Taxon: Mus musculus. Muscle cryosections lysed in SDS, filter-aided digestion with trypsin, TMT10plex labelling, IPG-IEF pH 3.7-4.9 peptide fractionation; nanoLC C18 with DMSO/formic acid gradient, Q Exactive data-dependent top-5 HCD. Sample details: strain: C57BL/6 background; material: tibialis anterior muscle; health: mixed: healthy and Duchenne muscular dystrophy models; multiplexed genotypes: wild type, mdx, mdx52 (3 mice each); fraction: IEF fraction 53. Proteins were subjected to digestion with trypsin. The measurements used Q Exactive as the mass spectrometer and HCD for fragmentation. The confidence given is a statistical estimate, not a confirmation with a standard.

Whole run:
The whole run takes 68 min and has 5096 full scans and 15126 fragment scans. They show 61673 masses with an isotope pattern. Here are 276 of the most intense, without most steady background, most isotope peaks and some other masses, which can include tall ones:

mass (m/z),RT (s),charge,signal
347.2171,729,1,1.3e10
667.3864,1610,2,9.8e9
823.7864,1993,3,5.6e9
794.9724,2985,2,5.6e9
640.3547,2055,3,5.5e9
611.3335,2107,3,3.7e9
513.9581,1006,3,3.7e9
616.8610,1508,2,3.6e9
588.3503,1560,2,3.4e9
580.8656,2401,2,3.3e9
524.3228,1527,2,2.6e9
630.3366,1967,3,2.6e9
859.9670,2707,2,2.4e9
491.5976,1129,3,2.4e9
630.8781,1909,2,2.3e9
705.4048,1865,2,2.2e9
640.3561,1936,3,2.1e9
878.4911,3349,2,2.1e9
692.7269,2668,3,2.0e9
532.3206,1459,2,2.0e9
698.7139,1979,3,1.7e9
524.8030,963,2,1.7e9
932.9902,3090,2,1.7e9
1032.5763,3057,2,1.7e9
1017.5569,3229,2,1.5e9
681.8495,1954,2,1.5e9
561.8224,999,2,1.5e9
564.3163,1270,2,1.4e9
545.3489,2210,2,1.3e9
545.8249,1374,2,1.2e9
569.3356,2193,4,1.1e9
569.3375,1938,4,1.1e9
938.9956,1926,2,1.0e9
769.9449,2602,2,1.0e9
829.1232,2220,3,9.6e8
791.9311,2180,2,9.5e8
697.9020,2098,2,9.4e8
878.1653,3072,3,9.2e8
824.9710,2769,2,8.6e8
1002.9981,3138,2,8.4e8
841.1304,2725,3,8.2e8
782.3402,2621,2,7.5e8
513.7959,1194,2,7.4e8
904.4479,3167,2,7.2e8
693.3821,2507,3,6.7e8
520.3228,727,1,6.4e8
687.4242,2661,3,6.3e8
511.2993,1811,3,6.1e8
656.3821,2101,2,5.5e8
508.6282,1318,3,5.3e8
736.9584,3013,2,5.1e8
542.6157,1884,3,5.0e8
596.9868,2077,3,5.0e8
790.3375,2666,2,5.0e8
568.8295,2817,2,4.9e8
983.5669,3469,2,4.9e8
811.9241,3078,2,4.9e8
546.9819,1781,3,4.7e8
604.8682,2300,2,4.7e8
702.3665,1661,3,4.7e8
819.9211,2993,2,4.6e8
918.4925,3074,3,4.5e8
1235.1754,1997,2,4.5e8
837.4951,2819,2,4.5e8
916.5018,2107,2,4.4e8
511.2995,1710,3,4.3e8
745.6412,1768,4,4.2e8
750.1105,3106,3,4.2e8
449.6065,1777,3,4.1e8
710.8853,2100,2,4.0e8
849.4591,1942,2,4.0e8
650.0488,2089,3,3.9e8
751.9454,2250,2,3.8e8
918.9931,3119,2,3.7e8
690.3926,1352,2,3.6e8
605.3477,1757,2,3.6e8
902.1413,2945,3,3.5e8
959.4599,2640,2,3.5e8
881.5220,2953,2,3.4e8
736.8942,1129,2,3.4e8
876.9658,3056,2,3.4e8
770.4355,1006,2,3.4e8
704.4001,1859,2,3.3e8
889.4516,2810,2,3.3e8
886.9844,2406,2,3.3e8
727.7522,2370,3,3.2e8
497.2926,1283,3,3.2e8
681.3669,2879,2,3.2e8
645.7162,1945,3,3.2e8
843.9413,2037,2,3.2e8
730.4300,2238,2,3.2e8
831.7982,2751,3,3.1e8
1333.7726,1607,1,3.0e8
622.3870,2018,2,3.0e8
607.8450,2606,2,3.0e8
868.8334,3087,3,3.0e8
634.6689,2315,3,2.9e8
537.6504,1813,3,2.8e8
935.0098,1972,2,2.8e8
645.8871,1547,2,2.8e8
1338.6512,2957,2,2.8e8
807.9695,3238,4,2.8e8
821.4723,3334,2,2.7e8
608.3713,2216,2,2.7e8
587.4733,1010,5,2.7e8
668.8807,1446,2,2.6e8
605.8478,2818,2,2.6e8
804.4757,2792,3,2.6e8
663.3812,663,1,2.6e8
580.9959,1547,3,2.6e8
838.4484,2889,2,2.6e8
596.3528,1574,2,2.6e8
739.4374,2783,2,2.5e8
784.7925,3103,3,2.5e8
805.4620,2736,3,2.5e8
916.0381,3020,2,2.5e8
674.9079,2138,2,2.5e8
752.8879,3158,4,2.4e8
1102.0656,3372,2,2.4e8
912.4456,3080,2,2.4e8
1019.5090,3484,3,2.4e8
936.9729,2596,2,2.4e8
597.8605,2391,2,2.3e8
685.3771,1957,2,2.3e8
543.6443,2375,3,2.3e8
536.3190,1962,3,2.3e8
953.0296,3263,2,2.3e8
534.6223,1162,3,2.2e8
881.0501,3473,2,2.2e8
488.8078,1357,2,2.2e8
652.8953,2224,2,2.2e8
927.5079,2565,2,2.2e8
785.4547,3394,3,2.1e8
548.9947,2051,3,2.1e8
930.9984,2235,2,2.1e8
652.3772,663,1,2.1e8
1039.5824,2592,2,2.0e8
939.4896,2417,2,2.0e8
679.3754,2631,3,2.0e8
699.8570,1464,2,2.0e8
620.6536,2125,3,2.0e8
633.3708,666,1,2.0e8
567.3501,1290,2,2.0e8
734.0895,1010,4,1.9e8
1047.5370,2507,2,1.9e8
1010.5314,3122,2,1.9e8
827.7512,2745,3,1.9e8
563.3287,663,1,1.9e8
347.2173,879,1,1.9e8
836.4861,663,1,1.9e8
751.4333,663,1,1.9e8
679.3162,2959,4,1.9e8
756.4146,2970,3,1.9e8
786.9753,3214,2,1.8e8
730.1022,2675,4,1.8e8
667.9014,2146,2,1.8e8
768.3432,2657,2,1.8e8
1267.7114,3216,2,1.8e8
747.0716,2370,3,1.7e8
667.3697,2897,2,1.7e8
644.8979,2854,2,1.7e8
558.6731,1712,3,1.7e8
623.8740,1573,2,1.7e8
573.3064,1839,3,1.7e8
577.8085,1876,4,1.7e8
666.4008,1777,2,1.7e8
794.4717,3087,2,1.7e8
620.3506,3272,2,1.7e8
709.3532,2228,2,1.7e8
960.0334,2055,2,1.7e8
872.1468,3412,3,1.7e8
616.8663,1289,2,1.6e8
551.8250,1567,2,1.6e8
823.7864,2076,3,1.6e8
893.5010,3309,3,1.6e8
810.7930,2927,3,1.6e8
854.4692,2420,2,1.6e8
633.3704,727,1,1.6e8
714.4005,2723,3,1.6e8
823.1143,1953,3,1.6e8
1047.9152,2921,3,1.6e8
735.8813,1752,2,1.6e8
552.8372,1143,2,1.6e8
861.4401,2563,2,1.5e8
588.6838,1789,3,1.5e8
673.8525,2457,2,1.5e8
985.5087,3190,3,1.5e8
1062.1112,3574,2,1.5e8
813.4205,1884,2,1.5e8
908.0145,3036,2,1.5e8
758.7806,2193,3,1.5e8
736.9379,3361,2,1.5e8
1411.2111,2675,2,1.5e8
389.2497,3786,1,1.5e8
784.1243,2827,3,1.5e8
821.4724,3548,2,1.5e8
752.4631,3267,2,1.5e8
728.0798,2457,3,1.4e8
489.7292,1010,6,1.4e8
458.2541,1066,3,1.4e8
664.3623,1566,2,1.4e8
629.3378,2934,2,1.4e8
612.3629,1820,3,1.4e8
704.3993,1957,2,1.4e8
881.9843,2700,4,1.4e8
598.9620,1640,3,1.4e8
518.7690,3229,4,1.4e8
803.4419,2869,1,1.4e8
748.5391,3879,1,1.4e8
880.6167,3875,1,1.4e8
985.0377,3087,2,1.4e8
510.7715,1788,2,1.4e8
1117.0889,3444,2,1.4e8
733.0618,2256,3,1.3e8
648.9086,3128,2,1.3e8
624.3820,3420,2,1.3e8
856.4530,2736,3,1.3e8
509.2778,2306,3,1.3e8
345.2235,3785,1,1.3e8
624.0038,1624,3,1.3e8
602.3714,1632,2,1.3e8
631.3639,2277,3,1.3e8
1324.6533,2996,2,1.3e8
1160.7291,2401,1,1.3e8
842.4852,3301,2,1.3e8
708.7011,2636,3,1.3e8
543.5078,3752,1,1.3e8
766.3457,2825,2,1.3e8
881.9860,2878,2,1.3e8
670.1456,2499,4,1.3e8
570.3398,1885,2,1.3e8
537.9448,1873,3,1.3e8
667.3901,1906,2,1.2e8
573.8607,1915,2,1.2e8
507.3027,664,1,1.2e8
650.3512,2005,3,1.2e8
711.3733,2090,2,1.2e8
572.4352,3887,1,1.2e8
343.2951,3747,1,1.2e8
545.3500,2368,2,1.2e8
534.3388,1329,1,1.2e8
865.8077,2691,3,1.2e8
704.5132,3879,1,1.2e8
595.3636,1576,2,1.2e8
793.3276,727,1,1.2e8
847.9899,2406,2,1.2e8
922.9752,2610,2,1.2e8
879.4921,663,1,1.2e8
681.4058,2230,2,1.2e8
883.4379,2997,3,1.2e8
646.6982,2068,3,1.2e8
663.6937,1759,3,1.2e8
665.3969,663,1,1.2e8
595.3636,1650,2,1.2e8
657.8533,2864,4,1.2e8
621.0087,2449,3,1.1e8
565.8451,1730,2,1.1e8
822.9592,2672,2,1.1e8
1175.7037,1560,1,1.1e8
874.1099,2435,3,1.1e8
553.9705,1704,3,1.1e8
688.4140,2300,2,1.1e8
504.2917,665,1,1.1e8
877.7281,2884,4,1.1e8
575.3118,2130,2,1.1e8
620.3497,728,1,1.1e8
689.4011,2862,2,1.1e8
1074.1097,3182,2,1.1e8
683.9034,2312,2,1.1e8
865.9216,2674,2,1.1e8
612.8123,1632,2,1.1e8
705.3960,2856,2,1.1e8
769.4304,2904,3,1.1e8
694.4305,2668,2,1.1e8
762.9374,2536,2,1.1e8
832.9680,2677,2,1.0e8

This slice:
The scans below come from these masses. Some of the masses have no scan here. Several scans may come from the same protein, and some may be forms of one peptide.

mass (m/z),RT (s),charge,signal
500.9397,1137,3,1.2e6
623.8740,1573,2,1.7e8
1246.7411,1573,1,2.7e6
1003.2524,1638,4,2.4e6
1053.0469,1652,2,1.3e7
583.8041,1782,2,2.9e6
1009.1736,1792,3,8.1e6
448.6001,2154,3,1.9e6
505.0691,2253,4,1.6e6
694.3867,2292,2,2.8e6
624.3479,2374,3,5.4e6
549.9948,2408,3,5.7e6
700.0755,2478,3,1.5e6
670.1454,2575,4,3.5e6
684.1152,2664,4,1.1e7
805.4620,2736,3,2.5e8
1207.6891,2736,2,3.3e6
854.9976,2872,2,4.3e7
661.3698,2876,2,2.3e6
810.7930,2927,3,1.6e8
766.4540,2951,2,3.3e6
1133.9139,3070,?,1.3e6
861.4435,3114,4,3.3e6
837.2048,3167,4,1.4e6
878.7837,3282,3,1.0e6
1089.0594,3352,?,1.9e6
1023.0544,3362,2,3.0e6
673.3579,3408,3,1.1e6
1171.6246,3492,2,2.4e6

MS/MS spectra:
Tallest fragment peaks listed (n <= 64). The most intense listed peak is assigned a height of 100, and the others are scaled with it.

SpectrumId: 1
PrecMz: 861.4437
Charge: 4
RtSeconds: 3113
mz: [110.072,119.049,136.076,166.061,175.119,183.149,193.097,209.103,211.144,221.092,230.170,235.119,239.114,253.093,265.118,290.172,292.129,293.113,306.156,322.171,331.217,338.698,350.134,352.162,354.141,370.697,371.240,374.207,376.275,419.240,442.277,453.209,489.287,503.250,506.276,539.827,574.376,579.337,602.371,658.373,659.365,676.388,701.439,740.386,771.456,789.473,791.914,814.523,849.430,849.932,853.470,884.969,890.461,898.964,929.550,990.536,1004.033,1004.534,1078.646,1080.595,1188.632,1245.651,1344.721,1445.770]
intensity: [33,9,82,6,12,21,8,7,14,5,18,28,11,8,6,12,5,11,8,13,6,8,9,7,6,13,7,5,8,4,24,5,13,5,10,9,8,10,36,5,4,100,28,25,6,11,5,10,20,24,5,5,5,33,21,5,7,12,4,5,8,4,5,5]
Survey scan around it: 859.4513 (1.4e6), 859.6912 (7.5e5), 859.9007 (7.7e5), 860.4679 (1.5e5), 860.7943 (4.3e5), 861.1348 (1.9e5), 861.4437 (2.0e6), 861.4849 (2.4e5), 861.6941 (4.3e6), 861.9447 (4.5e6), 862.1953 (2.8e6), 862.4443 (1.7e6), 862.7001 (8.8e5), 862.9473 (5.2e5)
Peak labels: y1 (175.119); y4 (506.276); y5++ (322.171); y6 (740.386); y6++ (370.697); y7 (853.470); b1 (331.217); b3 (489.287); b4 (602.371); b5 (701.439); b6 (814.523); b7 (929.550); b10 (1188.632); b11 (1245.651); b12 (1344.721); b13 (1445.770); b14++ (791.914); b15++ (849.430); b16++ (898.964); b18++ (1004.033); y3-CH4SO (371.240); y4-CH4SO (442.277); y5-CH4SO (579.337); y5-CH4SO++ (290.172); y6-CH4SO (676.388); y6-CH4SO++ (338.698); y7-CH4SO (789.473); y10-CH4SO (1080.595); a4 (574.376); int(PI-CO) (183.149); int(GY-CO) (193.097); int(HA) (209.103); int(PI) (211.144); int(GY) (221.092); int(PH) (235.119); int(TH) (239.114); int(HN(+0.98)) (253.093); int(YE-CO) (265.118); int(GYA) (292.129); int(YE) (293.113); int(PHA) (306.156); int(YEG) (350.134); int(HN(+0.98)V) (352.162); int(THN(+0.98)) (354.141); int(PIY) (374.207); int(ALPH) (419.240); int(VTHN(+0.98)) (453.209); int(PIYE) (503.250); imm. H (110.072); imm. Y (136.076); whole tag (230.170); b15++ 13C (849.932); b18++ 13C (1004.534)
Assignment: (+229.16)-TTGIVLDSGDGVTHN(+0.98)VPIYEGYALPHAIM(+15.99)R (fairly high, 90%)
From: Actin, alpha skeletal muscle (Acta1, P68134) (or a close relative)

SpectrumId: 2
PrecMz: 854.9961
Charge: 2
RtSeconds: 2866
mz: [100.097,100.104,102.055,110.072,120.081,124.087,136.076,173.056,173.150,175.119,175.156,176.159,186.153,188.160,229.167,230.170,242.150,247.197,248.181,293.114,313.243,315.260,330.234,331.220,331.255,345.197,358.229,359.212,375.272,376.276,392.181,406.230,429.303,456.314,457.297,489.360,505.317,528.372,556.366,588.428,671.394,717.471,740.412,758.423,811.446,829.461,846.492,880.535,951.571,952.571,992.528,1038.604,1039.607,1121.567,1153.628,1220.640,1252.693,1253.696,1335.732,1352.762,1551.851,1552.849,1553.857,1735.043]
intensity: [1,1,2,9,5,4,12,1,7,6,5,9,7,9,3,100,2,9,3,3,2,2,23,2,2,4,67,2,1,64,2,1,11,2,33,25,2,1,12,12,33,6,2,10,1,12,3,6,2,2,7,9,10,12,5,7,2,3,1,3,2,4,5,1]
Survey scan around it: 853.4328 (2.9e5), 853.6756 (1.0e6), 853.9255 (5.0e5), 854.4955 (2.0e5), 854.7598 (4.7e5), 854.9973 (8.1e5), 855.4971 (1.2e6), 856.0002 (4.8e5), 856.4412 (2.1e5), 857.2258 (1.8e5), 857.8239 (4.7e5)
Peak labels: y1 (376.276); y2 (489.360); y3 (588.428); y4 (717.471); y5 (880.535); y6 (951.571); y7 (1038.604); y8 (1153.628); y9 (1252.693); b1 (358.229); b2 (457.297); b3 (556.366); b4 (671.394); b5 (758.423); b6 (829.461); b7 (992.528); b8 (1121.567); b9 (1220.640); b5-H2O (740.412); b6-H2O (811.446); a1 (330.234); a2 (429.303); a3 (528.372); precursor-NH3++ (846.492); int(YE) (293.114); int(YEV) (392.181); imm. E (102.055); imm. Y (136.076); whole tag (230.170); y6 13C (952.571); y7 13C (1039.607)
Assignment: (+229.16)-QVVDSAYEVIK(+229.16) (high, 99%)
From: L-lactate dehydrogenase A chain (Ldha, P06151)

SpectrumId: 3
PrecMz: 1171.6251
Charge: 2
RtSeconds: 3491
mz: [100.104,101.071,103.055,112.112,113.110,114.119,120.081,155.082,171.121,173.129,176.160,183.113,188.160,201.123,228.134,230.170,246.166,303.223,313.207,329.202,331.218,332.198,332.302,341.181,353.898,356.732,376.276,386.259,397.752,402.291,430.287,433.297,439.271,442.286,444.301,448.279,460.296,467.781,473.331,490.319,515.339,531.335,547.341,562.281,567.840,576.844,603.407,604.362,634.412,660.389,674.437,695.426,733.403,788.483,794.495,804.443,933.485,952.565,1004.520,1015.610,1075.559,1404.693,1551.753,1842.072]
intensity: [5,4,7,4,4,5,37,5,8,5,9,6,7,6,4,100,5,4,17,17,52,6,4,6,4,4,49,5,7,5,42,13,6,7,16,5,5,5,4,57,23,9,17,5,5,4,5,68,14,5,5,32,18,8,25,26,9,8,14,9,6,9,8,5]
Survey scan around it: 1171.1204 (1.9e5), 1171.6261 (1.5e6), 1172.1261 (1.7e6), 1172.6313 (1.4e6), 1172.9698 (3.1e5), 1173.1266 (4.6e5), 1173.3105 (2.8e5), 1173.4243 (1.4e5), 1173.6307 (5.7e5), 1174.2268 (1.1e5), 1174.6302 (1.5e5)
Peak labels: nothing assigned
Assignment: unknown

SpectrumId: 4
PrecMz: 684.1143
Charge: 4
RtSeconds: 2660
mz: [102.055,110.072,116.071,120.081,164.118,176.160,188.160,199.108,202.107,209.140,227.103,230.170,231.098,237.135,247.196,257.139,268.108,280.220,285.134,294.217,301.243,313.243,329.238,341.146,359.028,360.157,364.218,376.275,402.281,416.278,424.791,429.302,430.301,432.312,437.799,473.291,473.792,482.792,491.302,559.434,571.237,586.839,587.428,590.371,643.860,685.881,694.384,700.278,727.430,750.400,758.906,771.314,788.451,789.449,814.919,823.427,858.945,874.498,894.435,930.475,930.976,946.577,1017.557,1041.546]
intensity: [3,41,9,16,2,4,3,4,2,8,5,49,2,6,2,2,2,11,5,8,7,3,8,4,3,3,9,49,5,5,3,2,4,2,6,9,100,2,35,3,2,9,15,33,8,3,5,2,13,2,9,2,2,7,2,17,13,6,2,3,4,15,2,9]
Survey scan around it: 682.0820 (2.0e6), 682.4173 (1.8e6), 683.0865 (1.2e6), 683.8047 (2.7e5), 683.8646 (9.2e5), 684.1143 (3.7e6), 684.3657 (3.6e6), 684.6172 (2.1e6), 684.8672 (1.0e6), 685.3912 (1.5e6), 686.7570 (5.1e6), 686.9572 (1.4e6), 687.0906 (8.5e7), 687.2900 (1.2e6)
Peak labels: y1 (376.275); y2 (491.302); y3 (590.371); y4 (727.430); y4++ (364.218); y5 (874.498); y6 (1017.557); y13++ (894.435); b1 (587.428); b1++ (294.217); b3++ (416.278); b4 (946.577); b4++ (473.792); b6++ (586.839); b7++ (643.860); b8++ (694.384); b9++ (758.906); b10++ (823.427); b11++ (858.945); b12++ (930.475); y2-H2O (473.291); b9-NH3++ (750.400); b10-NH3++ (814.919); a1 (559.434); int(PE-CO) (199.108); int(HV-CO) (209.140); int(PE) (227.103); int(TE) (231.098); int(HV) (237.135); int(FH-CO) (257.139); int(FH) (285.134); int(PEN) (341.146); int(PFD) (360.157); int(PENTE) (571.237); int(PENTEE) (700.278); imm. E (102.055); imm. H (110.072); imm. F (120.081); whole tag (230.170); b12++ 13C (930.976)
Assignment: (+229.16)-K(+229.16)PFDPENTEEAE(+14.02)FHVDK(+229.16) (fairly high, 90%)
From: Alpha-1-antitrypsin 1-2 (Serpina1b, P22599)

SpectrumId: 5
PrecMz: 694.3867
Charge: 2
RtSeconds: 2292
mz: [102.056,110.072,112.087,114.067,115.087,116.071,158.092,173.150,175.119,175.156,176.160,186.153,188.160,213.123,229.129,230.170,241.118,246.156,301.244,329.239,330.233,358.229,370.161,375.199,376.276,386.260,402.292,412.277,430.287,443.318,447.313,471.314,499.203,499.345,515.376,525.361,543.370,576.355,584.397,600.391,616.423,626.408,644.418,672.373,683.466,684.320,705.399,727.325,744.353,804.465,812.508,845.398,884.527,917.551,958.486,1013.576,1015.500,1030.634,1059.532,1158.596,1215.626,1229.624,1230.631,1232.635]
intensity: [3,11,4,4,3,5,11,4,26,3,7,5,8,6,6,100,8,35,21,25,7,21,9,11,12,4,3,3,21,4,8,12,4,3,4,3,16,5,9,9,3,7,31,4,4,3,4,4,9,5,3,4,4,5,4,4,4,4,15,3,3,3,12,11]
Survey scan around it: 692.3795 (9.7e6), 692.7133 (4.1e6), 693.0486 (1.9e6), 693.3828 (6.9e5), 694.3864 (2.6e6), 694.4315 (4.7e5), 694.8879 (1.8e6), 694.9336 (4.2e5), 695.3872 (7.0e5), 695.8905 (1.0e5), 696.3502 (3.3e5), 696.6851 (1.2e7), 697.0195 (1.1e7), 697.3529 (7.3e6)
Peak labels: y1 (175.119); y2 (246.156); y3 (375.199); y6 (744.353); y7 (845.398); y8 (958.486); y9 (1059.532); b1 (329.239); b2 (430.287); b3 (543.370); b4 (644.418); b6 (884.527); b7 (1013.576); y1-NH3 (158.092); y2-NH3 (229.129); y6-NH3 (727.325); b2-H2O (412.277); b3-H2O (525.361); b4-H2O (626.408); a1 (301.244); a2 (402.292); a3 (515.376); a4 (616.423); int(PE(+14.02)-CO) (213.123); int(PE(+14.02)) (241.118); int(PE(+14.02)E) (370.161); int(PE(+14.02)EE) (499.203); imm. E (102.056); imm. R-NH3 (112.087); whole tag (230.170)
Assignment: (+229.16)-VTLTPE(+14.02)EEAR (medium, 80%); alternatively (+229.16)-VTLTPEE(+14.02)EAR (very low, 5%)
From: L-lactate dehydrogenase A chain (Ldha, P06151)

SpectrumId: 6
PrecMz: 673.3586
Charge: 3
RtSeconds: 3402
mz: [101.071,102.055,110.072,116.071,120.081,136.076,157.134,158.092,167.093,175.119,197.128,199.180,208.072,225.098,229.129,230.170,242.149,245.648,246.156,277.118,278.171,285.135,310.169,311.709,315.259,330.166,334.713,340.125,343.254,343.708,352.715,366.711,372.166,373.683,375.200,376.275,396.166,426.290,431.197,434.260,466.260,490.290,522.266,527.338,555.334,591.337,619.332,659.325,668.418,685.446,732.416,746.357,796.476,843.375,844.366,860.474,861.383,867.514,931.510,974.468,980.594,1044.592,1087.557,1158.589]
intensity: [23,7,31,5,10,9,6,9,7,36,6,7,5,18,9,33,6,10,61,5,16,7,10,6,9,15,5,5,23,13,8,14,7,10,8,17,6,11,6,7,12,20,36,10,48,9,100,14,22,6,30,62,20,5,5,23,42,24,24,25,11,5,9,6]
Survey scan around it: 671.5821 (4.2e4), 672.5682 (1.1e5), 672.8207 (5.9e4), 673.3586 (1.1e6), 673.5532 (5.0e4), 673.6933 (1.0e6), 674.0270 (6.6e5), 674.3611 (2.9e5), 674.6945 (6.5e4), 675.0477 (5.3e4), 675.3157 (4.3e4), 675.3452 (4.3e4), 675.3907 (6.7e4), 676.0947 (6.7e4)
Peak labels: y1 (175.119); y2 (246.156); y3 (375.200); y4 (522.266); y5 (659.325); y5++ (330.166); y6 (746.357); y6++ (373.683); y7 (861.383); y7++ (431.197); y8 (974.468); y9 (1087.557); y10 (1158.589); b1 (343.254); b2 (490.290); b3 (619.332); b4 (732.416); b5 (860.474); b6 (931.510); b7 (1044.592); y1-NH3 (158.092); y2-NH3 (229.129); y7-H2O (843.375); b2-CH4SO (426.290); b3-CH4SO (555.334); b4-CH4SO (668.418); b5-CH4SO (796.476); b6-CH4SO (867.514); b7-CH4SO (980.594); a1 (315.259); a3 (591.337); int(SH) (225.098); int(LQ) (242.149); int(FE) (277.118); int(HF) (285.135); int(DSH) (340.125); int(SHF) (372.166); imm. Q (101.071); imm. E (102.055); imm. H (110.072); imm. F (120.081); whole tag (230.170)
Assignment: (+229.16)-LM(+15.99)ELQALIDSHFEAR (high, 99%)
From: Troponin T, fast skeletal muscle (Tnnt3, Q9QZ47)

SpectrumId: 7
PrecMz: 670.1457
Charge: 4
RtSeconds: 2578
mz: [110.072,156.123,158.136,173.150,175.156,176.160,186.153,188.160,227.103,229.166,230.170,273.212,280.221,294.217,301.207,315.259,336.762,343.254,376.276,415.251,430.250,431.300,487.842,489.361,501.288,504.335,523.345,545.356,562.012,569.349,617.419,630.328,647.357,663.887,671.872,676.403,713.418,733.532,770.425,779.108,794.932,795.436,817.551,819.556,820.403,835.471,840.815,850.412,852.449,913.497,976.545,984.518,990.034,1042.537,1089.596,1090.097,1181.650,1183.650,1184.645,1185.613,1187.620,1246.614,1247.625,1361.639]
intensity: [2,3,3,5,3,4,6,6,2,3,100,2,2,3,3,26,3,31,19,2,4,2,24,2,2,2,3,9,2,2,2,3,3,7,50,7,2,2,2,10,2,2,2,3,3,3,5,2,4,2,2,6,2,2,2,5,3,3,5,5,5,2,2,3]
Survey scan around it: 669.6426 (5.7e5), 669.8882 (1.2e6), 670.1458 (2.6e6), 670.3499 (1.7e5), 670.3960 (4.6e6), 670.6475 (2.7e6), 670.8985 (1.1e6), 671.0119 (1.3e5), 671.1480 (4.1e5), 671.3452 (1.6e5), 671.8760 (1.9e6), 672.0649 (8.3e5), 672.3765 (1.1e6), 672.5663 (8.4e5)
Peak labels: y1 (376.276); y2 (733.532); y3++ (431.300); y4++ (487.842); y5++ (545.356); y7++ (676.403); y14+++ (779.108); b1 (343.254); b3 (569.349); b8++ (663.887); b10++ (794.932); b11++ (852.449); a1 (315.259); int(PEGEK(+229.16)) (770.425); whole tag (230.170); b10++ 13C (795.436)
Assignment: (+229.16)-IPEGEK(+229.16)VDFDDIQK(+229.16)K(+229.16) (high, 99%)
From: Troponin T, fast skeletal muscle (Tnnt3, Q9QZ47)

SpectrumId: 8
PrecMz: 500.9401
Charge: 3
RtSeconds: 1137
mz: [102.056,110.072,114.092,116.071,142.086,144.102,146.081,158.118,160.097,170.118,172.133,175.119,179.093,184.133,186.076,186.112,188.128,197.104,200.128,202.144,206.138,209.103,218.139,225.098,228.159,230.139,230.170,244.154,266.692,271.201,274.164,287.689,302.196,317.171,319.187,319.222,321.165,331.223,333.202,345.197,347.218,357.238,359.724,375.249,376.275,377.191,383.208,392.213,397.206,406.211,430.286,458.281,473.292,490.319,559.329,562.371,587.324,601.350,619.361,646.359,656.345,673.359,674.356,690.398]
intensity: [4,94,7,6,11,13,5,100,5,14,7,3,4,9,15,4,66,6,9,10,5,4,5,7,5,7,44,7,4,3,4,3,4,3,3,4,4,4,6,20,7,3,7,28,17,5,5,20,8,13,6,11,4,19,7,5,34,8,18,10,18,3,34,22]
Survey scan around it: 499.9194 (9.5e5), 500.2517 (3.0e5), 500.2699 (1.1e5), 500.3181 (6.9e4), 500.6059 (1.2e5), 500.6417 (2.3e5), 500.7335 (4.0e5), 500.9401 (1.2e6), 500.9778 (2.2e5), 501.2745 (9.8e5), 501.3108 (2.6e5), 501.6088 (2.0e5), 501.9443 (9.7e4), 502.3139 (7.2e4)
Peak labels: y1 (376.275); y2 (490.319); y3 (619.361); y4 (690.398); b1 (345.197); b2 (458.281); b3 (587.324); b4 (674.356); b5++ (406.211); y2-NH3 (473.292); y3-H2O (601.350); b4-H2O (656.345); b5-H2O++ (397.206); a2 (430.286); a3 (559.329); a4 (646.359); imm. E (102.056); imm. H (110.072); whole tag (230.170)
Assignment: (+229.16)-DIESHAENK(+229.16) (high, 99%)
From: Chromatin-remodeling ATPase INO80 (Ino80, Q6ZPV2)

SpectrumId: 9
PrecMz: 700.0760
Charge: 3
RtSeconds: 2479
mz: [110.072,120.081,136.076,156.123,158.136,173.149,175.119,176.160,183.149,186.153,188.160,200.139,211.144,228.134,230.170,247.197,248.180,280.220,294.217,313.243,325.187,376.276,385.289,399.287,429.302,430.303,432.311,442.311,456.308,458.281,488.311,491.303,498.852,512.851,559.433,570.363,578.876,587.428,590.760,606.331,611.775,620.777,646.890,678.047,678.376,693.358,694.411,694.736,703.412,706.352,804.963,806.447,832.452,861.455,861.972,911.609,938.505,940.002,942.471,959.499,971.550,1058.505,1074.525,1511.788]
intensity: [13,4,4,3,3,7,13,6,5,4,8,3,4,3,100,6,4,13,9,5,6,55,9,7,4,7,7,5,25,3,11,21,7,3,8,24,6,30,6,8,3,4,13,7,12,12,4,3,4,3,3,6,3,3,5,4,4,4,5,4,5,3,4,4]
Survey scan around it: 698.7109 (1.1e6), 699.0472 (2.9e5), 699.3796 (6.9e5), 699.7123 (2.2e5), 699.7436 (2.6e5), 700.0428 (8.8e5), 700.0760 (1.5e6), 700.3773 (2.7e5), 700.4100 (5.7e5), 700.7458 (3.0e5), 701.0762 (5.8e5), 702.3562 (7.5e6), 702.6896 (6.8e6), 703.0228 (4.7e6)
Peak labels: y1 (376.276); y2 (491.303); y3 (606.331); y4 (693.358); y5 (806.447); y6 (959.499); y7 (1074.525); y11 (1511.788); b1 (587.428); b1++ (294.217); b3++ (399.287); b4 (911.609); b4++ (456.308); b5++ (512.851); b6++ (570.363); b7++ (646.890); b11++ (861.972); y6-NH3 (942.471); a1 (559.433); int(PL-CO) (183.149); int(LN-CO) (200.139); int(PL) (211.144); int(LN) (228.134); int(PLN) (325.187); int(PLNIDH(+15.99)) (706.352); imm. H (110.072); whole tag (230.170)
Assignment: (+229.16)-K(+229.16)PLNIDH(+15.99)LSDDK(+229.16) (fairly high, 90%)
From: Troponin T, fast skeletal muscle (Tnnt3, Q9QZ47)

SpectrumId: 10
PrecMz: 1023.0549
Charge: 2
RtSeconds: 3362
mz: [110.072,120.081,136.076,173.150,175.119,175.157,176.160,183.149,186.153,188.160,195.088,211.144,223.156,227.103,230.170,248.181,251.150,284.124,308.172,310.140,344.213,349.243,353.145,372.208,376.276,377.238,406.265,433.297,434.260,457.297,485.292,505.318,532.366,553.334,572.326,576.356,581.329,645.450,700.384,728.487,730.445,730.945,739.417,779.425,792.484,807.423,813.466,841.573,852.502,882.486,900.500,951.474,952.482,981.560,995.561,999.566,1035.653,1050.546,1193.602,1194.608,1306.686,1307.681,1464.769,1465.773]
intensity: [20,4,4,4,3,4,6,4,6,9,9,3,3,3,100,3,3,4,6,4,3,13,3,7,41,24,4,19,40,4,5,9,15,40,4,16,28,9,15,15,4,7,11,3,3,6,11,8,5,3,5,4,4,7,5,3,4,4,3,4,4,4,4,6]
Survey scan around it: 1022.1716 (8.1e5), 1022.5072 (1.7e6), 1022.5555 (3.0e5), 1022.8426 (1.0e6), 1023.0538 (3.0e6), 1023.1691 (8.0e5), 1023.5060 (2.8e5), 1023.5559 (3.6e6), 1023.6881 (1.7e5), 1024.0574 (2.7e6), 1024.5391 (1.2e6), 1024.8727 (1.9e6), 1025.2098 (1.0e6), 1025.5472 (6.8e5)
Peak labels: y1 (376.276); y2 (505.318); y3 (576.356); y4 (739.417); y5 (852.502); y6 (995.561); y11 (1464.769); b1 (377.238); b2 (434.260); b3 (581.329); b5 (807.423); b7 (951.474); b8 (1050.546); b9 (1193.602); b10 (1306.686); a1 (349.243); a2 (406.265); a3 (553.334); a5 (779.425); int(PE) (227.103); int(PEG) (284.124); imm. F (120.081); imm. Y (136.076); whole tag (230.170); b7 13C (952.482); b9 13C (1194.608); b10 13C (1307.681); y11 13C (1465.773)
Assignment: (+229.16)-FGFPEGSVE(+14.02)LYAEK(+229.16) (fairly high, 90%)
From: Small ribosomal subunit protein uS3 (Rps3, P62908)

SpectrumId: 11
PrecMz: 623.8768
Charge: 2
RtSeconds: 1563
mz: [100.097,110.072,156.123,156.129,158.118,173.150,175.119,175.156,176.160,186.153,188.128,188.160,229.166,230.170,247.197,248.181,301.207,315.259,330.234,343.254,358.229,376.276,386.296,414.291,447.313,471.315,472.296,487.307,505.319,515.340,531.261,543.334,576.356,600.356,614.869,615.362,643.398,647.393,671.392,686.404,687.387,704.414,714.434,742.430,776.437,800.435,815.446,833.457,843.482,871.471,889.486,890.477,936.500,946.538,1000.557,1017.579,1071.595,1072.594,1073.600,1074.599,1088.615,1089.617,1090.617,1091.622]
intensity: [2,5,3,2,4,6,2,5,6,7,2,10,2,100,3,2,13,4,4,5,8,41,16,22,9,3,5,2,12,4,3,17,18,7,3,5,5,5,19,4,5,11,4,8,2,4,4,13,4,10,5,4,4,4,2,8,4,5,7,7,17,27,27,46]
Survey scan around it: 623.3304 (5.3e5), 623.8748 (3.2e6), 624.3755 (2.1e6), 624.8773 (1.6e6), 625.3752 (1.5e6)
Peak labels: y1 (376.276); y2 (447.313); y3 (576.356); y4 (704.414); y5 (833.457); y6 (946.538); b1 (301.207); b2 (414.291); b3 (543.334); b4 (671.392); b5 (800.435); b6 (871.471); y4-H2O (686.404); y4-NH3 (687.387); y5-H2O (815.446); a2 (386.296); a3 (515.340); a4 (643.398); a6 (843.482); precursor-H2O++ (614.869); precursor-NH3++ (615.362); whole tag (230.170)
Assignment: (+229.16)-ALEQEAK(+229.16) (high, 99%)
From: Rho guanine nucleotide exchange factor 28 (Arhgef28, P97433) (or a close relative)

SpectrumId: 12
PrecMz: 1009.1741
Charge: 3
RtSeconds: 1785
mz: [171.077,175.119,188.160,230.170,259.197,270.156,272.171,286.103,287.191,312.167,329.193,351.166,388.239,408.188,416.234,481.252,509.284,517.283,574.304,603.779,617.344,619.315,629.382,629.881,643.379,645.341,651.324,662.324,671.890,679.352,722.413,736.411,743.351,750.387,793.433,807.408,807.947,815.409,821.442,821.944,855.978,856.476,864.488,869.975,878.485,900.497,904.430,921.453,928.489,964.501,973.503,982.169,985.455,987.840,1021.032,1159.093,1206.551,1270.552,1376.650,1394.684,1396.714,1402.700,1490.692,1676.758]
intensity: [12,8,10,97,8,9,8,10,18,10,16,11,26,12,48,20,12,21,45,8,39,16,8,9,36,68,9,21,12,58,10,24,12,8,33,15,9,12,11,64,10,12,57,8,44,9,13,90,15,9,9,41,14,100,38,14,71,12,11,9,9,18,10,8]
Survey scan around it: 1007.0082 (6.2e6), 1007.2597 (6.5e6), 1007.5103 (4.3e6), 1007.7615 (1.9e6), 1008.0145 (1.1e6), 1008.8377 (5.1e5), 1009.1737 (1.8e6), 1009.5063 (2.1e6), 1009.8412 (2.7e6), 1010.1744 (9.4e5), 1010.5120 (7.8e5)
Peak labels: y1 (175.119); y2 (272.171); y3 (329.193); y7 (743.351); y10 (985.455); y13 (1270.552); b1 (287.191); b2 (416.234); b3 (517.283); b4 (574.304); b5 (645.341); b7 (815.409); b8 (928.489); b9++ (643.379); b10++ (671.890); b11++ (736.411); b12++ (793.433); b13++ (821.944); b14++ (878.485); b17++ (1021.032); y3-NH3 (312.167); y5-CH4SO (509.284); y7-CH4SO (679.352); y8-CH4SO (750.387); y9-CH4SO (807.408); y10-CH4SO (921.453); y13-CH4SO (1206.551); y15-CH4SO (1376.650); y16-CH4SO (1490.692); y18-CH4SO (1676.758); b14-NH3++ (869.975); a1 (259.197); a2 (388.239); a5 (617.344); a8 (900.497); precursor-CH4SO+++ (987.840); int(P(+15.99)GD) (286.103); whole tag (230.170)
Assignment: (+229.16)-GETGAP(+15.99)GLK(+229.16)GENGLP(+15.99)GDNGAP(+15.99)GPM(+15.99)GPR (low, 55%); alternatively (+229.16)-GETGAP(+15.99)GLK(+229.16)GENGLP(+15.99)GDNGAP(+15.99)GP(+15.99)MGPR (very low, 15%)
From: Collagen alpha-1(III) chain (Col3a1, P08121), if the peptide is right

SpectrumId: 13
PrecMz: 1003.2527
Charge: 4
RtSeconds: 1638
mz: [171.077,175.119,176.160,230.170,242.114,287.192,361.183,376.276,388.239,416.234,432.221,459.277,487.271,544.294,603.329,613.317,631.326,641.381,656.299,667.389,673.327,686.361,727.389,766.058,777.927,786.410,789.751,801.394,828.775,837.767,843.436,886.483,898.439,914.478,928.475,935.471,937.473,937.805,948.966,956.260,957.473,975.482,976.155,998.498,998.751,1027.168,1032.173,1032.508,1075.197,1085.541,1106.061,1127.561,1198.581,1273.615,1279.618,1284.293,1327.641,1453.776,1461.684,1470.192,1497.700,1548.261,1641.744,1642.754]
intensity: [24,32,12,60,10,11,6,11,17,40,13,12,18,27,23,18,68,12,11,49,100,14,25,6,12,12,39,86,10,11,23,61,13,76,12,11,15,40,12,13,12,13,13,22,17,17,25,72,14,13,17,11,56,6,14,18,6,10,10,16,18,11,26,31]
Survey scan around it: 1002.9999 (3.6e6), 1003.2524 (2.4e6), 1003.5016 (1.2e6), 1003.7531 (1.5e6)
Peak labels: y1 (175.119); y3 (361.183); y4 (432.221); y7 (673.327); y8 (786.410); y9 (843.436); y10 (957.473); y12 (1085.541); y13 (1198.581); y16 (1497.700); y18 (1641.744); y26+++ (976.155); b1 (287.192); b2 (416.234); b3 (487.271); b4 (544.294); b5 (631.326); b7 (801.394); b8 (914.478); y7-NH3 (656.299); b5-H2O (613.317); a2 (388.239); a3 (459.277); a5 (603.329); a8 (886.483); precursor-H2O++++ (998.751); int(P(+15.99)G) (171.077); int(P(+15.99)GA) (242.114); int(PK(+229.16)GE) (641.381); whole tag (230.170); y18 13C (1642.754)
Assignment: (+229.16)-GEAGSP(+15.99)GIP(+15.99)GPK(+229.16)GEDGK(+229.16)DGSP(+15.99)GEP(+15.99)GANGLP(+15.99)GAAGER (medium, 65%)
From: Collagen alpha-1(III) chain (Col3a1, P08121), if the peptide is right

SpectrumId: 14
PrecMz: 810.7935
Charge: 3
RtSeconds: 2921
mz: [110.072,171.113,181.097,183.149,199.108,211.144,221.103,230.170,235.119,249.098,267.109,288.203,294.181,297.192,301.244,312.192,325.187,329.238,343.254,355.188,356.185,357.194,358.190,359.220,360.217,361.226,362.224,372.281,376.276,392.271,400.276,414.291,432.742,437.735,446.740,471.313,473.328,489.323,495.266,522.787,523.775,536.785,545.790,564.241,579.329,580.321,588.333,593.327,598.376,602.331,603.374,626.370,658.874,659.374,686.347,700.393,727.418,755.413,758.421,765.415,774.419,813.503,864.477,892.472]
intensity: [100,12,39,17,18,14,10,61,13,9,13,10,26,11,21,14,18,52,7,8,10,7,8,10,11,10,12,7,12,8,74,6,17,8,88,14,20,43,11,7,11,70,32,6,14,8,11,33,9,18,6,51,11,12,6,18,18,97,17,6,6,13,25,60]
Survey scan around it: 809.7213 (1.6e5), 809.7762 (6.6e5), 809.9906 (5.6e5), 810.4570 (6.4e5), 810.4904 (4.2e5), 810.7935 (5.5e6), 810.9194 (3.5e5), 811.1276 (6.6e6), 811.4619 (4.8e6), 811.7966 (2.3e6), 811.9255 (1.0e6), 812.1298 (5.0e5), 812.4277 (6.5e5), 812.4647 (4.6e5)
Peak labels: y1 (376.276); y2 (489.323); y5 (813.503); b1 (329.238); b2 (400.276); b4 (626.370); b5 (755.413); b6 (892.472); b6++ (446.740); b7++ (495.266); b8++ (545.790); b9++ (602.331); b10++ (658.874); y2-H2O (471.313); b6-H2O++ (437.735); b8-H2O++ (536.785); b9-H2O++ (593.327); b11-H2O++ (700.393); a1 (301.244); a2 (372.281); a4 (598.376); a5 (727.418); a6 (864.477); int(PT-CO) (171.113); int(PT-H2O) (181.097); int(PL-CO) (183.149); int(PT) (199.108); int(PL) (211.144); int(HP) (235.119); int(EH-H2O) (249.098); int(EH) (267.109); int(PTL-H2O) (294.181); int(PTL) (312.192); int(PLN) (325.187); imm. H (110.072); whole tag (230.170); b10++ 13C (659.374)
Assignment: (+229.16)-VAPEEHPTLLTEAPLNP(+15.99)K(+229.16) (medium, 75%)
From: Actin, alpha skeletal muscle (Acta1, P68134) (or a close relative), if the peptide is right

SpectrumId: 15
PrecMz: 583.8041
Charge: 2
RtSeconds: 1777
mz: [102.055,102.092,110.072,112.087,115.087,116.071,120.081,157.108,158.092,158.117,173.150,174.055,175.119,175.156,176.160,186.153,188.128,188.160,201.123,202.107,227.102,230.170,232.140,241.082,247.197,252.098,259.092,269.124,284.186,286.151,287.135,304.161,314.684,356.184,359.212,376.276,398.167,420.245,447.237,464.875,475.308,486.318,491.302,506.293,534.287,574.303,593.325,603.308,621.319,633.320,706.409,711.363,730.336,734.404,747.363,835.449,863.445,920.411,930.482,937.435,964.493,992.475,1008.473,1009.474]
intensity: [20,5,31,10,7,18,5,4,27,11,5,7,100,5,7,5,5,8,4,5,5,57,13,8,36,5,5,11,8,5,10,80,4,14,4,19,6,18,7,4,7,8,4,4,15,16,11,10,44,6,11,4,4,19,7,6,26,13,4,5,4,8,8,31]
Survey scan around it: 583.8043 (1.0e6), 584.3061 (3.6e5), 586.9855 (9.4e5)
Peak labels: y1 (175.119); y2 (304.161); y5 (633.320); y6 (747.363); b1 (420.245); b2 (534.287); b3 (621.319); b4 (734.404); b5 (863.445); y1-H2O (157.108); y1-NH3 (158.092); y2-H2O (286.151); y2-NH3 (287.135); y6-NH3 (730.336); b3-H2O (603.308); a2 (506.293); a3 (593.325); a4 (706.409); a5 (835.449); int(SI) (201.123); int(EE-H2O) (241.082); int(EE) (259.092); imm. E (102.055); imm. R-NH3 (112.087); whole tag (230.170)
Assignment: (+229.16)-W(+3.99)NSIEER (fairly high, 90%)
From: E3 ubiquitin-protein ligase CHIP (Stub1, Q9WUD1)

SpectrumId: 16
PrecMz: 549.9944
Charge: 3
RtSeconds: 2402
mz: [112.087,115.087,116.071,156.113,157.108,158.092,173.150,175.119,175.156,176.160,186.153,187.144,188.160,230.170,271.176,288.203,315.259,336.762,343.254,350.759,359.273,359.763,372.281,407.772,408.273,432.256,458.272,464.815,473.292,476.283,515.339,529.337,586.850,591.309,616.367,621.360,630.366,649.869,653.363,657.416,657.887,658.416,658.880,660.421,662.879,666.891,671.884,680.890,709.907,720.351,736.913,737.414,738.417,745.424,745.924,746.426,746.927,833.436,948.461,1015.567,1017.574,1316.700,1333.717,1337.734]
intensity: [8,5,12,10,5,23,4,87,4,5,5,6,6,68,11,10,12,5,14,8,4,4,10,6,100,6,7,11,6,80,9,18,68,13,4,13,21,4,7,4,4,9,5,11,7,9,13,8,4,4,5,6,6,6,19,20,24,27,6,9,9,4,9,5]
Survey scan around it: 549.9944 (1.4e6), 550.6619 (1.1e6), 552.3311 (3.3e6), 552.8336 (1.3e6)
Peak labels: y1 (175.119); y2 (288.203); y4 (476.283); y5 (591.309); y6 (720.351); y7 (833.436); y8 (948.461); y9++ (653.363); b1 (343.254); b2++ (350.759); b3++ (408.273); b4++ (464.815); b5++ (529.337); b6++ (586.850); b7++ (630.366); b8++ (680.890); y1-H2O (157.108); y1-NH3 (158.092); y2-NH3 (271.176); y4-H2O (458.272); b7-H2O++ (621.360); b8-H2O++ (671.884); a1 (315.259); int(K(+229.16)D) (473.292); imm. R-NH3 (112.087); whole tag (230.170)
Assignment: (+229.16)-LK(+229.16)DLEDSTLR (high, 99%)
From: Inhibitor of nuclear factor kappa-B kinase-interacting protein (Ikbip, Q9DBZ1)

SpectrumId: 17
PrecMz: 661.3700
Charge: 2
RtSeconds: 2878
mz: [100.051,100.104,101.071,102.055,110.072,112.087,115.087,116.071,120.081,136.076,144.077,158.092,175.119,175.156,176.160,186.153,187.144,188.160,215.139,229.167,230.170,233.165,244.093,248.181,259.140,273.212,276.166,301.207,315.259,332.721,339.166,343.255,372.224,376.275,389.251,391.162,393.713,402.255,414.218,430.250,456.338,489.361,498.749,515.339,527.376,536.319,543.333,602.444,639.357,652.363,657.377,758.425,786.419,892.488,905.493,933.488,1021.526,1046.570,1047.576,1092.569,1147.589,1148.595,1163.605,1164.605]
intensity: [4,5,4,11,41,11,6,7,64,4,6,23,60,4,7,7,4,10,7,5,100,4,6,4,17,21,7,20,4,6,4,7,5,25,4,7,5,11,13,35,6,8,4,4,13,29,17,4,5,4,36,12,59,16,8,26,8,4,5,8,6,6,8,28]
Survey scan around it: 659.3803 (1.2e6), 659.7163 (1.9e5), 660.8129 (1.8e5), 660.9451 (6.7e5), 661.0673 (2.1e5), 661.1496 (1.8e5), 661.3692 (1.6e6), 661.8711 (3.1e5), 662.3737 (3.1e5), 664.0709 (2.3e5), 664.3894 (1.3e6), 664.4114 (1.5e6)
Peak labels: y1 (175.119); y2 (276.166); y3 (389.251); y4 (536.319); y7 (892.488); y8 (1021.526); b1 (301.207); b2 (430.250); b3 (543.333); b4 (657.377); b5 (786.419); b6 (933.488); b7 (1046.570); y1-NH3 (158.092); y2-NH3 (259.140); y3-NH3 (372.224); a1 (273.212); a2 (402.255); a3 (515.339); a5 (758.425); a6 (905.493); precursor-H2O++ (652.363); int(LT-CO) (187.144); int(LT) (215.139); int(NE) (244.093); int(NEF) (391.162); imm. E (102.055); imm. R-NH3 (112.087); imm. F (120.081); whole tag (230.170); b7 13C (1047.576)
Assignment: (+229.16)-AELNEFLTR (high, 99%)
From: Small ribosomal subunit protein uS3 (Rps3, P62908)

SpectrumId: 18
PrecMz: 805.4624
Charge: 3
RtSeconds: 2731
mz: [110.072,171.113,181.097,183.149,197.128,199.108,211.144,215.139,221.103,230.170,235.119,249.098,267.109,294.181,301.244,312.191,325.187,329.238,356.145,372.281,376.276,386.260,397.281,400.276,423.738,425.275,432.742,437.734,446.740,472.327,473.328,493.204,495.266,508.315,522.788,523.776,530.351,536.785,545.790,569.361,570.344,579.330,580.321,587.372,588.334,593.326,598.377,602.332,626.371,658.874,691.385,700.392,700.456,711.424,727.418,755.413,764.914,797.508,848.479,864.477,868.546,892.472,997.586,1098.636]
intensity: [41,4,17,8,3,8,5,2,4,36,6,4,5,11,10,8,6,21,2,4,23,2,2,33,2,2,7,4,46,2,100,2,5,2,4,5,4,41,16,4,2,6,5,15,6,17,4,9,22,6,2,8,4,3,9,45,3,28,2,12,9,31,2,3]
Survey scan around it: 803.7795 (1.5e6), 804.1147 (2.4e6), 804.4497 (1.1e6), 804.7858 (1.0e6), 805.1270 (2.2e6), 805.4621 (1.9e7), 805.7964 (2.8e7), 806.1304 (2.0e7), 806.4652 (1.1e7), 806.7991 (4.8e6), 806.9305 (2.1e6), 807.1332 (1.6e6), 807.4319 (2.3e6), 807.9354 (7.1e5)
Peak labels: y1 (376.276); y2 (473.328); y3 (587.372); y4 (700.456); y5 (797.508); y6 (868.546); y7 (997.586); y8 (1098.636); b1 (329.238); b2 (400.276); b4 (626.371); b5 (755.413); b6 (892.472); b6++ (446.740); b7++ (495.266); b8++ (545.790); b9++ (602.332); b10++ (658.874); y3-H2O (569.361); y3-NH3 (570.344); b6-H2O++ (437.734); b8-H2O++ (536.785); b9-H2O++ (593.326); b11-H2O++ (700.392); b12-H2O++ (764.914); a1 (301.244); a2 (372.281); a4 (598.377); a5 (727.418); a6 (864.477); int(PT-CO) (171.113); int(PT-H2O) (181.097); int(PL-CO) (183.149); int(TL-H2O) (197.128); int(PT) (199.108); int(PL) (211.144); int(TL) (215.139); int(HP) (235.119); int(EH-H2O) (249.098); int(EH) (267.109); int(PTL-H2O) (294.181); int(PTL) (312.191); int(PLN) (325.187); int(PEE) (356.145); int(PTLL) (425.275); int(PEEH) (493.204); imm. H (110.072); whole tag (230.170)
Assignment: (+229.16)-VAPEEHPTLLTEAPLNPK(+229.16) (high, 99%)
From: Actin, alpha skeletal muscle (Acta1, P68134) (or a close relative)

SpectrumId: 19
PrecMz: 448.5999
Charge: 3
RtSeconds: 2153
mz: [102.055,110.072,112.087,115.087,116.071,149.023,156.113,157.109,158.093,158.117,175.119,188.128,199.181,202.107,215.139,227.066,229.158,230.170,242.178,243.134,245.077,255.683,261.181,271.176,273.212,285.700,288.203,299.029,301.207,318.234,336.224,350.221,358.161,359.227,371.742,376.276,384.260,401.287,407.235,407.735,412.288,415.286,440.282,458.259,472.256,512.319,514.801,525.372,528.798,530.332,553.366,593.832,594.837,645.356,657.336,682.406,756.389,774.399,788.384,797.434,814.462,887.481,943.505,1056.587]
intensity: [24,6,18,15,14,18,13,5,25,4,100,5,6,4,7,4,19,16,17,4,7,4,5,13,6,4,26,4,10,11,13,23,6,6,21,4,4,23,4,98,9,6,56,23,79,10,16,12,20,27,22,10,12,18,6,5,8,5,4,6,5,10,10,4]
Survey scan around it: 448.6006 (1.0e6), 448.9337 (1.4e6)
Peak labels: y1 (175.119); y2 (288.203); y3 (401.287); y4 (530.332); y5 (645.356); y6 (774.399); y7 (887.481); b1 (301.207); b2++ (229.158); b3++ (285.700); b4++ (350.221); b5 (814.462); b5++ (407.735); b6 (943.505); b6++ (472.256); b7 (1056.587); b7++ (528.798); y1-H2O (157.109); y1-NH3 (158.093); y2-NH3 (271.176); y3-NH3 (384.260); y4-H2O (512.319); y6-H2O (756.389); b2-NH3 (440.282); b3-NH3 (553.366); b4-NH3 (682.406); b5-NH3 (797.434); a1 (273.212); int(LE-CO) (215.139); int(ED-H2O) (227.066); int(LE) (243.134); int(ED) (245.077); int(LED) (358.161); imm. E (102.055); imm. R-NH3 (112.087); whole tag (230.170)
Assignment: (+229.16)-ARLEDELLR (high, 99%)
From: Synemin (Synm, Q70IV5)

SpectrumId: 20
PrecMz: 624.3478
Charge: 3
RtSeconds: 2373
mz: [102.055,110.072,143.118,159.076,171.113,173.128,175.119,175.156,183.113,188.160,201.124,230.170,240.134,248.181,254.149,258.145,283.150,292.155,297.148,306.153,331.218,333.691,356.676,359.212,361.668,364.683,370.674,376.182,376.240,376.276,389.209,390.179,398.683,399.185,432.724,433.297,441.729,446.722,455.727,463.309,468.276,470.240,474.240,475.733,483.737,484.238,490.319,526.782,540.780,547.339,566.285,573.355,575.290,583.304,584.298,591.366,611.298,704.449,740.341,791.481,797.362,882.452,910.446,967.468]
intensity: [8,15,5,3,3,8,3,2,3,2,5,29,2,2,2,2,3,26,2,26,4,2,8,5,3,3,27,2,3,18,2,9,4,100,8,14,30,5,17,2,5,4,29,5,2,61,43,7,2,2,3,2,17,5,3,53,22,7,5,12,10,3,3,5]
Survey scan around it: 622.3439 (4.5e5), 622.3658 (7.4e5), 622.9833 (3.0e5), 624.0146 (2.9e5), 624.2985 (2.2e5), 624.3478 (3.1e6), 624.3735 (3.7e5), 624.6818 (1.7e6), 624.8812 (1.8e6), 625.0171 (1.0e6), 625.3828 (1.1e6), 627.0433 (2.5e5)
Peak labels: y1 (376.276); y2 (433.297); y3 (490.319); y4 (591.366); y5 (704.449); y6 (791.481); b1 (359.212); b2 (474.240); b3 (611.298); b3++ (306.153); b4 (740.341); b4++ (370.674); b5 (797.362); b5++ (399.185); b6 (910.446); b6++ (455.727); b7 (967.468); b7++ (484.238); b8++ (540.780); b9++ (584.298); y4-H2O (573.355); b3-H2O++ (297.148); b4-H2O++ (361.668); b5-H2O++ (390.179); b6-H2O++ (446.722); b9-H2O++ (575.290); a1 (331.218); a3 (583.304); a6 (882.452); int(GL-CO) (143.118); int(TG) (159.076); int(GL) (171.113); int(IS-CO) (173.128); int(IS-H2O) (183.113); int(IS) (201.124); int(GIS-H2O) (240.134); int(GIS) (258.145); imm. E (102.055); imm. H (110.072); whole tag (230.170)
Assignment: (+229.16)-EDHEGLGISITGGK(+229.16) (high, 99%)
From: Golgi-associated PDZ and coiled-coil motif-containing protein (Gopc, Q8BH60)

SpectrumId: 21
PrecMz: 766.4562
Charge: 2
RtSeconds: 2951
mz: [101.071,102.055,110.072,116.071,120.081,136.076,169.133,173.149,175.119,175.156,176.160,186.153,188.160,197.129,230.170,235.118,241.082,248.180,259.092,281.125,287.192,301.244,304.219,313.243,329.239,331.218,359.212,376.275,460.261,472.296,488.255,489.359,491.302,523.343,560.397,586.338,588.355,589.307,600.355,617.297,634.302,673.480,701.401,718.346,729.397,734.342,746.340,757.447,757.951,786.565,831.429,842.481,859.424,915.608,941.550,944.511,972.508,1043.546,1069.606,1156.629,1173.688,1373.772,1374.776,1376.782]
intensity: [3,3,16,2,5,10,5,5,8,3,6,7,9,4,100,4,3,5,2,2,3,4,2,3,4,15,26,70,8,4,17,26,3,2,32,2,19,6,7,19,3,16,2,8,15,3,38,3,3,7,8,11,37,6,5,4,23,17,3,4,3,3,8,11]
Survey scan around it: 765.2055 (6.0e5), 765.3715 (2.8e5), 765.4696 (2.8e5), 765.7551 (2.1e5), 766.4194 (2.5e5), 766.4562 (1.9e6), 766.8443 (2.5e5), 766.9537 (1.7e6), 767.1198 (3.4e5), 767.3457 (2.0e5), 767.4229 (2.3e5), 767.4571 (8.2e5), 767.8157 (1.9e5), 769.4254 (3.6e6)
Peak labels: y1 (376.275); y2 (489.359); y3 (560.397); y4 (673.480); y5 (786.565); y6 (915.608); y8 (1173.688); b1 (359.212); b2 (488.255); b3 (617.297); b4 (746.340); b5 (859.424); b6 (972.508); b7 (1043.546); b8 (1156.629); a1 (331.218); a2 (460.261); a3 (589.307); a4 (718.346); a5 (831.429); a6 (944.511); precursor-H2O++ (757.447); int(EE-H2O) (241.082); int(EE) (259.092); imm. E (102.055); whole tag (230.170); precursor-H2O++ 13C (757.951)
Assignment: (+229.16)-EEEELIALK(+229.16) (high, 99%)
From: Troponin T, fast skeletal muscle (Tnnt3, Q9QZ47) (or a close relative)

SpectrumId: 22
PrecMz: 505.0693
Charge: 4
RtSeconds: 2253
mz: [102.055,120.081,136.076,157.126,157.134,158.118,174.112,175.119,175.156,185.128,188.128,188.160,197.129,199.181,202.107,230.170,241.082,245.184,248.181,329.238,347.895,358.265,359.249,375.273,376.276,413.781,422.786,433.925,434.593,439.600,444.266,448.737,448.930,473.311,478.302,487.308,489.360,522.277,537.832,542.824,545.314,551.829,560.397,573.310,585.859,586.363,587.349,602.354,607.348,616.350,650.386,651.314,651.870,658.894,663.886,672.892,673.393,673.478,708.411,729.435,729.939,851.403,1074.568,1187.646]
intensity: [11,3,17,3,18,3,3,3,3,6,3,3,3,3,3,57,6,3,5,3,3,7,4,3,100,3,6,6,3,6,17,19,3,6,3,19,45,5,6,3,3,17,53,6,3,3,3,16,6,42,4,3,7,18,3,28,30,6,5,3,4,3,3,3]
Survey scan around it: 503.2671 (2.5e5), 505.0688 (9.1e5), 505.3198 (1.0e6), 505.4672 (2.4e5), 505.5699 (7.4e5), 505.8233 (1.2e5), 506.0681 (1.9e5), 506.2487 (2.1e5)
Against scan 21, the neutral mass is about 485.35 Da heavier. The peaks in common include that scan's y1, y2, y3 and y4.
Peak labels: y1 (376.276); y2 (489.360); y2++ (245.184); y3 (560.397); y4 (673.478); y8++ (587.349); y9++ (651.870); b1 (358.265); b3++ (422.786); b4++ (487.308); b5++ (551.829); b6++ (616.350); b7++ (672.892); b7+++ (448.930); b8++ (729.435); y1-NH3 (359.249); b3-H2O++ (413.781); b4-H2O++ (478.302); b5-H2O++ (542.824); b6-H2O++ (607.348); b7-H2O++ (663.886); int(IA-CO) (157.134); int(IA) (185.128); imm. E (102.055); whole tag (230.170); b7++ 13C (673.393); b8++ 13C (729.939)
Assignment: (+229.16)-KK(+229.16)EEEELIALK(+229.16) (fairly high, 85%); alternatively K(+229.16)K(+229.16)EEEELIALK(+229.16) (very low, 10%)
From: Troponin T, fast skeletal muscle (Tnnt3, Q9QZ47) (or a close relative)

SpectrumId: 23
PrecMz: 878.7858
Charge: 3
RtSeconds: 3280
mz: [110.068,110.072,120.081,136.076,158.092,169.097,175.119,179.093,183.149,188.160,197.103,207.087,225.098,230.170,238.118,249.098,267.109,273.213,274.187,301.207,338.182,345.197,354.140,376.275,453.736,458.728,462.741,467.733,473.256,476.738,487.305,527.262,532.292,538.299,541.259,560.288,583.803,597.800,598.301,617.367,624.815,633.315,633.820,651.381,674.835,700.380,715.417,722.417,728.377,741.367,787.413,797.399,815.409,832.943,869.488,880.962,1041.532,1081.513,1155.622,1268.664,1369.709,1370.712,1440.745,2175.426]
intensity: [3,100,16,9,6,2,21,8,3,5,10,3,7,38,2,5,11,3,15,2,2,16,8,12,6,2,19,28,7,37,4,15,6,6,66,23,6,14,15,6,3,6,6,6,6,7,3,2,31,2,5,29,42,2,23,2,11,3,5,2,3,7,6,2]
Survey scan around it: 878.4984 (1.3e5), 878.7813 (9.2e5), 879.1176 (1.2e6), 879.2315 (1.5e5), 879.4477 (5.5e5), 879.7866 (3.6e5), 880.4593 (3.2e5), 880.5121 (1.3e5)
Peak labels: y1 (175.119); y2 (338.182); y4 (538.299); y5 (651.381); y6 (722.417); y7 (869.488); y9 (1041.532); y11 (1268.664); y12 (1369.709); y13 (1440.745); b1 (345.197); b2 (473.256); b3 (560.288); b5 (728.377); b6 (815.409); b7++ (476.738); b8 (1081.513); b8++ (541.259); b9++ (597.800); b10++ (633.315); b13++ (797.399); y1-NH3 (158.092); y15-H2O++ (832.943); b7-H2O++ (467.733); b11-H2O++ (674.835); a3 (532.292); a5 (700.380); a6 (787.413); int(PA) (169.097); int(SH-CO) (197.103); int(SH-H2O) (207.087); int(SH) (225.098); int(HE-H2O) (249.098); int(HE) (267.109); int(SHE) (354.140); imm. H (110.072); imm. F (120.081); imm. Y (136.076); whole tag (230.170); b9++ 13C (598.301); b10++ 13C (633.820)
Assignment: (+229.16)-DQSPASHEIATNLGDFAISLYR (high, 99%)
From: Alpha-1-antitrypsin 1-2 (Serpina1b, P22599) (or a close relative)

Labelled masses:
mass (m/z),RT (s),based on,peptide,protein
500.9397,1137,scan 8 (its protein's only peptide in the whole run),(+229.16)-DIESHAENK(+229.16),Ino80 (rests on one peptide)
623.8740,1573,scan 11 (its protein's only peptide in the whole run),(+229.16)-ALEQEAK(+229.16),Arhgef28 (or a close relative) (rests on one peptide)
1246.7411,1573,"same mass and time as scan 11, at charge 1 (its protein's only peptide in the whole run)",(+229.16)-ALEQEAK(+229.16),Arhgef28 (or a close relative) (rests on one peptide)
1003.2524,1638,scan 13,(+229.16)-GEAGSP(+15.99)GIP(+15.99)GPK(+229.16)GEDGK(+229.16)DGSP(+15.99)GEP(+15.99)GANGLP(+15.99)GAAGER (uncertain),"Col3a1, if the peptide is right"
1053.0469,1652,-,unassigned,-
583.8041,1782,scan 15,(+229.16)-W(+3.99)NSIEER,Stub1
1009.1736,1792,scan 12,(+229.16)-GETGAP(+15.99)GLK(+229.16)GENGLP(+15.99)GDNGAP(+15.99)GPM(+15.99)GPR (uncertain),"Col3a1, if the peptide is right"
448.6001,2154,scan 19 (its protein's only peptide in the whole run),(+229.16)-ARLEDELLR,Synm (rests on one peptide)
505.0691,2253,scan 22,(+229.16)-KK(+229.16)EEEELIALK(+229.16) (site uncertain),Tnnt3 (or a close relative)
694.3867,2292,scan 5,(+229.16)-VTLTPE(+14.02)EEAR (site uncertain),Ldha
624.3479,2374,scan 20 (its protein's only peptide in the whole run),(+229.16)-EDHEGLGISITGGK(+229.16),Gopc (rests on one peptide)
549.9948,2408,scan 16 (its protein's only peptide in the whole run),(+229.16)-LK(+229.16)DLEDSTLR,Ikbip (rests on one peptide)
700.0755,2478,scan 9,(+229.16)-K(+229.16)PLNIDH(+15.99)LSDDK(+229.16),Tnnt3
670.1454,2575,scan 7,(+229.16)-IPEGEK(+229.16)VDFDDIQK(+229.16)K(+229.16),Tnnt3
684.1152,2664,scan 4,(+229.16)-K(+229.16)PFDPENTEEAE(+14.02)FHVDK(+229.16),Serpina1b
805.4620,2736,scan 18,(+229.16)-VAPEEHPTLLTEAPLNPK(+229.16),Acta1 (or a close relative)
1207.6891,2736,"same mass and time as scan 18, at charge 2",(+229.16)-VAPEEHPTLLTEAPLNPK(+229.16),Acta1 (or a close relative)
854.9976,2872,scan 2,(+229.16)-QVVDSAYEVIK(+229.16),Ldha
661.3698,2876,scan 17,(+229.16)-AELNEFLTR,Rps3
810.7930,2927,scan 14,(+229.16)-VAPEEHPTLLTEAPLNP(+15.99)K(+229.16) (uncertain),"Acta1 (or a close relative), if the peptide is right"
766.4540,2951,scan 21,(+229.16)-EEEELIALK(+229.16),Tnnt3 (or a close relative)
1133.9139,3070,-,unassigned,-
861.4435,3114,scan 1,(+229.16)-TTGIVLDSGDGVTHN(+0.98)VPIYEGYALPHAIM(+15.99)R,Acta1 (or a close relative)
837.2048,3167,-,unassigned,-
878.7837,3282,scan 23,(+229.16)-DQSPASHEIATNLGDFAISLYR,Serpina1b (or a close relative)
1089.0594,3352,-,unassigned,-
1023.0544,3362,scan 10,(+229.16)-FGFPEGSVE(+14.02)LYAEK(+229.16),Rps3
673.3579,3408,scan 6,(+229.16)-LM(+15.99)ELQALIDSHFEAR,Tnnt3
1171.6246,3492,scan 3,unassigned,-

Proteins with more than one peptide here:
- Scans 1 and 18: 2 peptides of Actin, alpha skeletal muscle (Acta1, P68134). These scans cover residues 98-115 and 150-179 of its 377 residues. Each could also come from a close relative. Scan 14 may belong here too.
- Scans 2 and 5: 2 peptides of L-lactate dehydrogenase A chain (Ldha, P06151). These scans cover residues 233-243 and 306-315 of its 332 residues.
- Scans 4 and 23: 2 peptides of Alpha-1-antitrypsin 1-2 (Serpina1b, P22599). These scans cover residues 36-57 and 214-230 of its 413 residues. 1 of the peptides could also come from a close relative.
- Scans 6, 7, 9, 21 and 22: 5 peptides of Troponin T, fast skeletal muscle (Tnnt3, Q9QZ47). These scans cover residues 62-76, 82-107 and 198-209 of its 272 residues. 2 of the peptides could also come from a close relative.
- Scans 10 and 17: 2 peptides of Small ribosomal subunit protein uS3 (Rps3, P62908). These scans cover residues 19-27 and 77-90 of its 243 residues.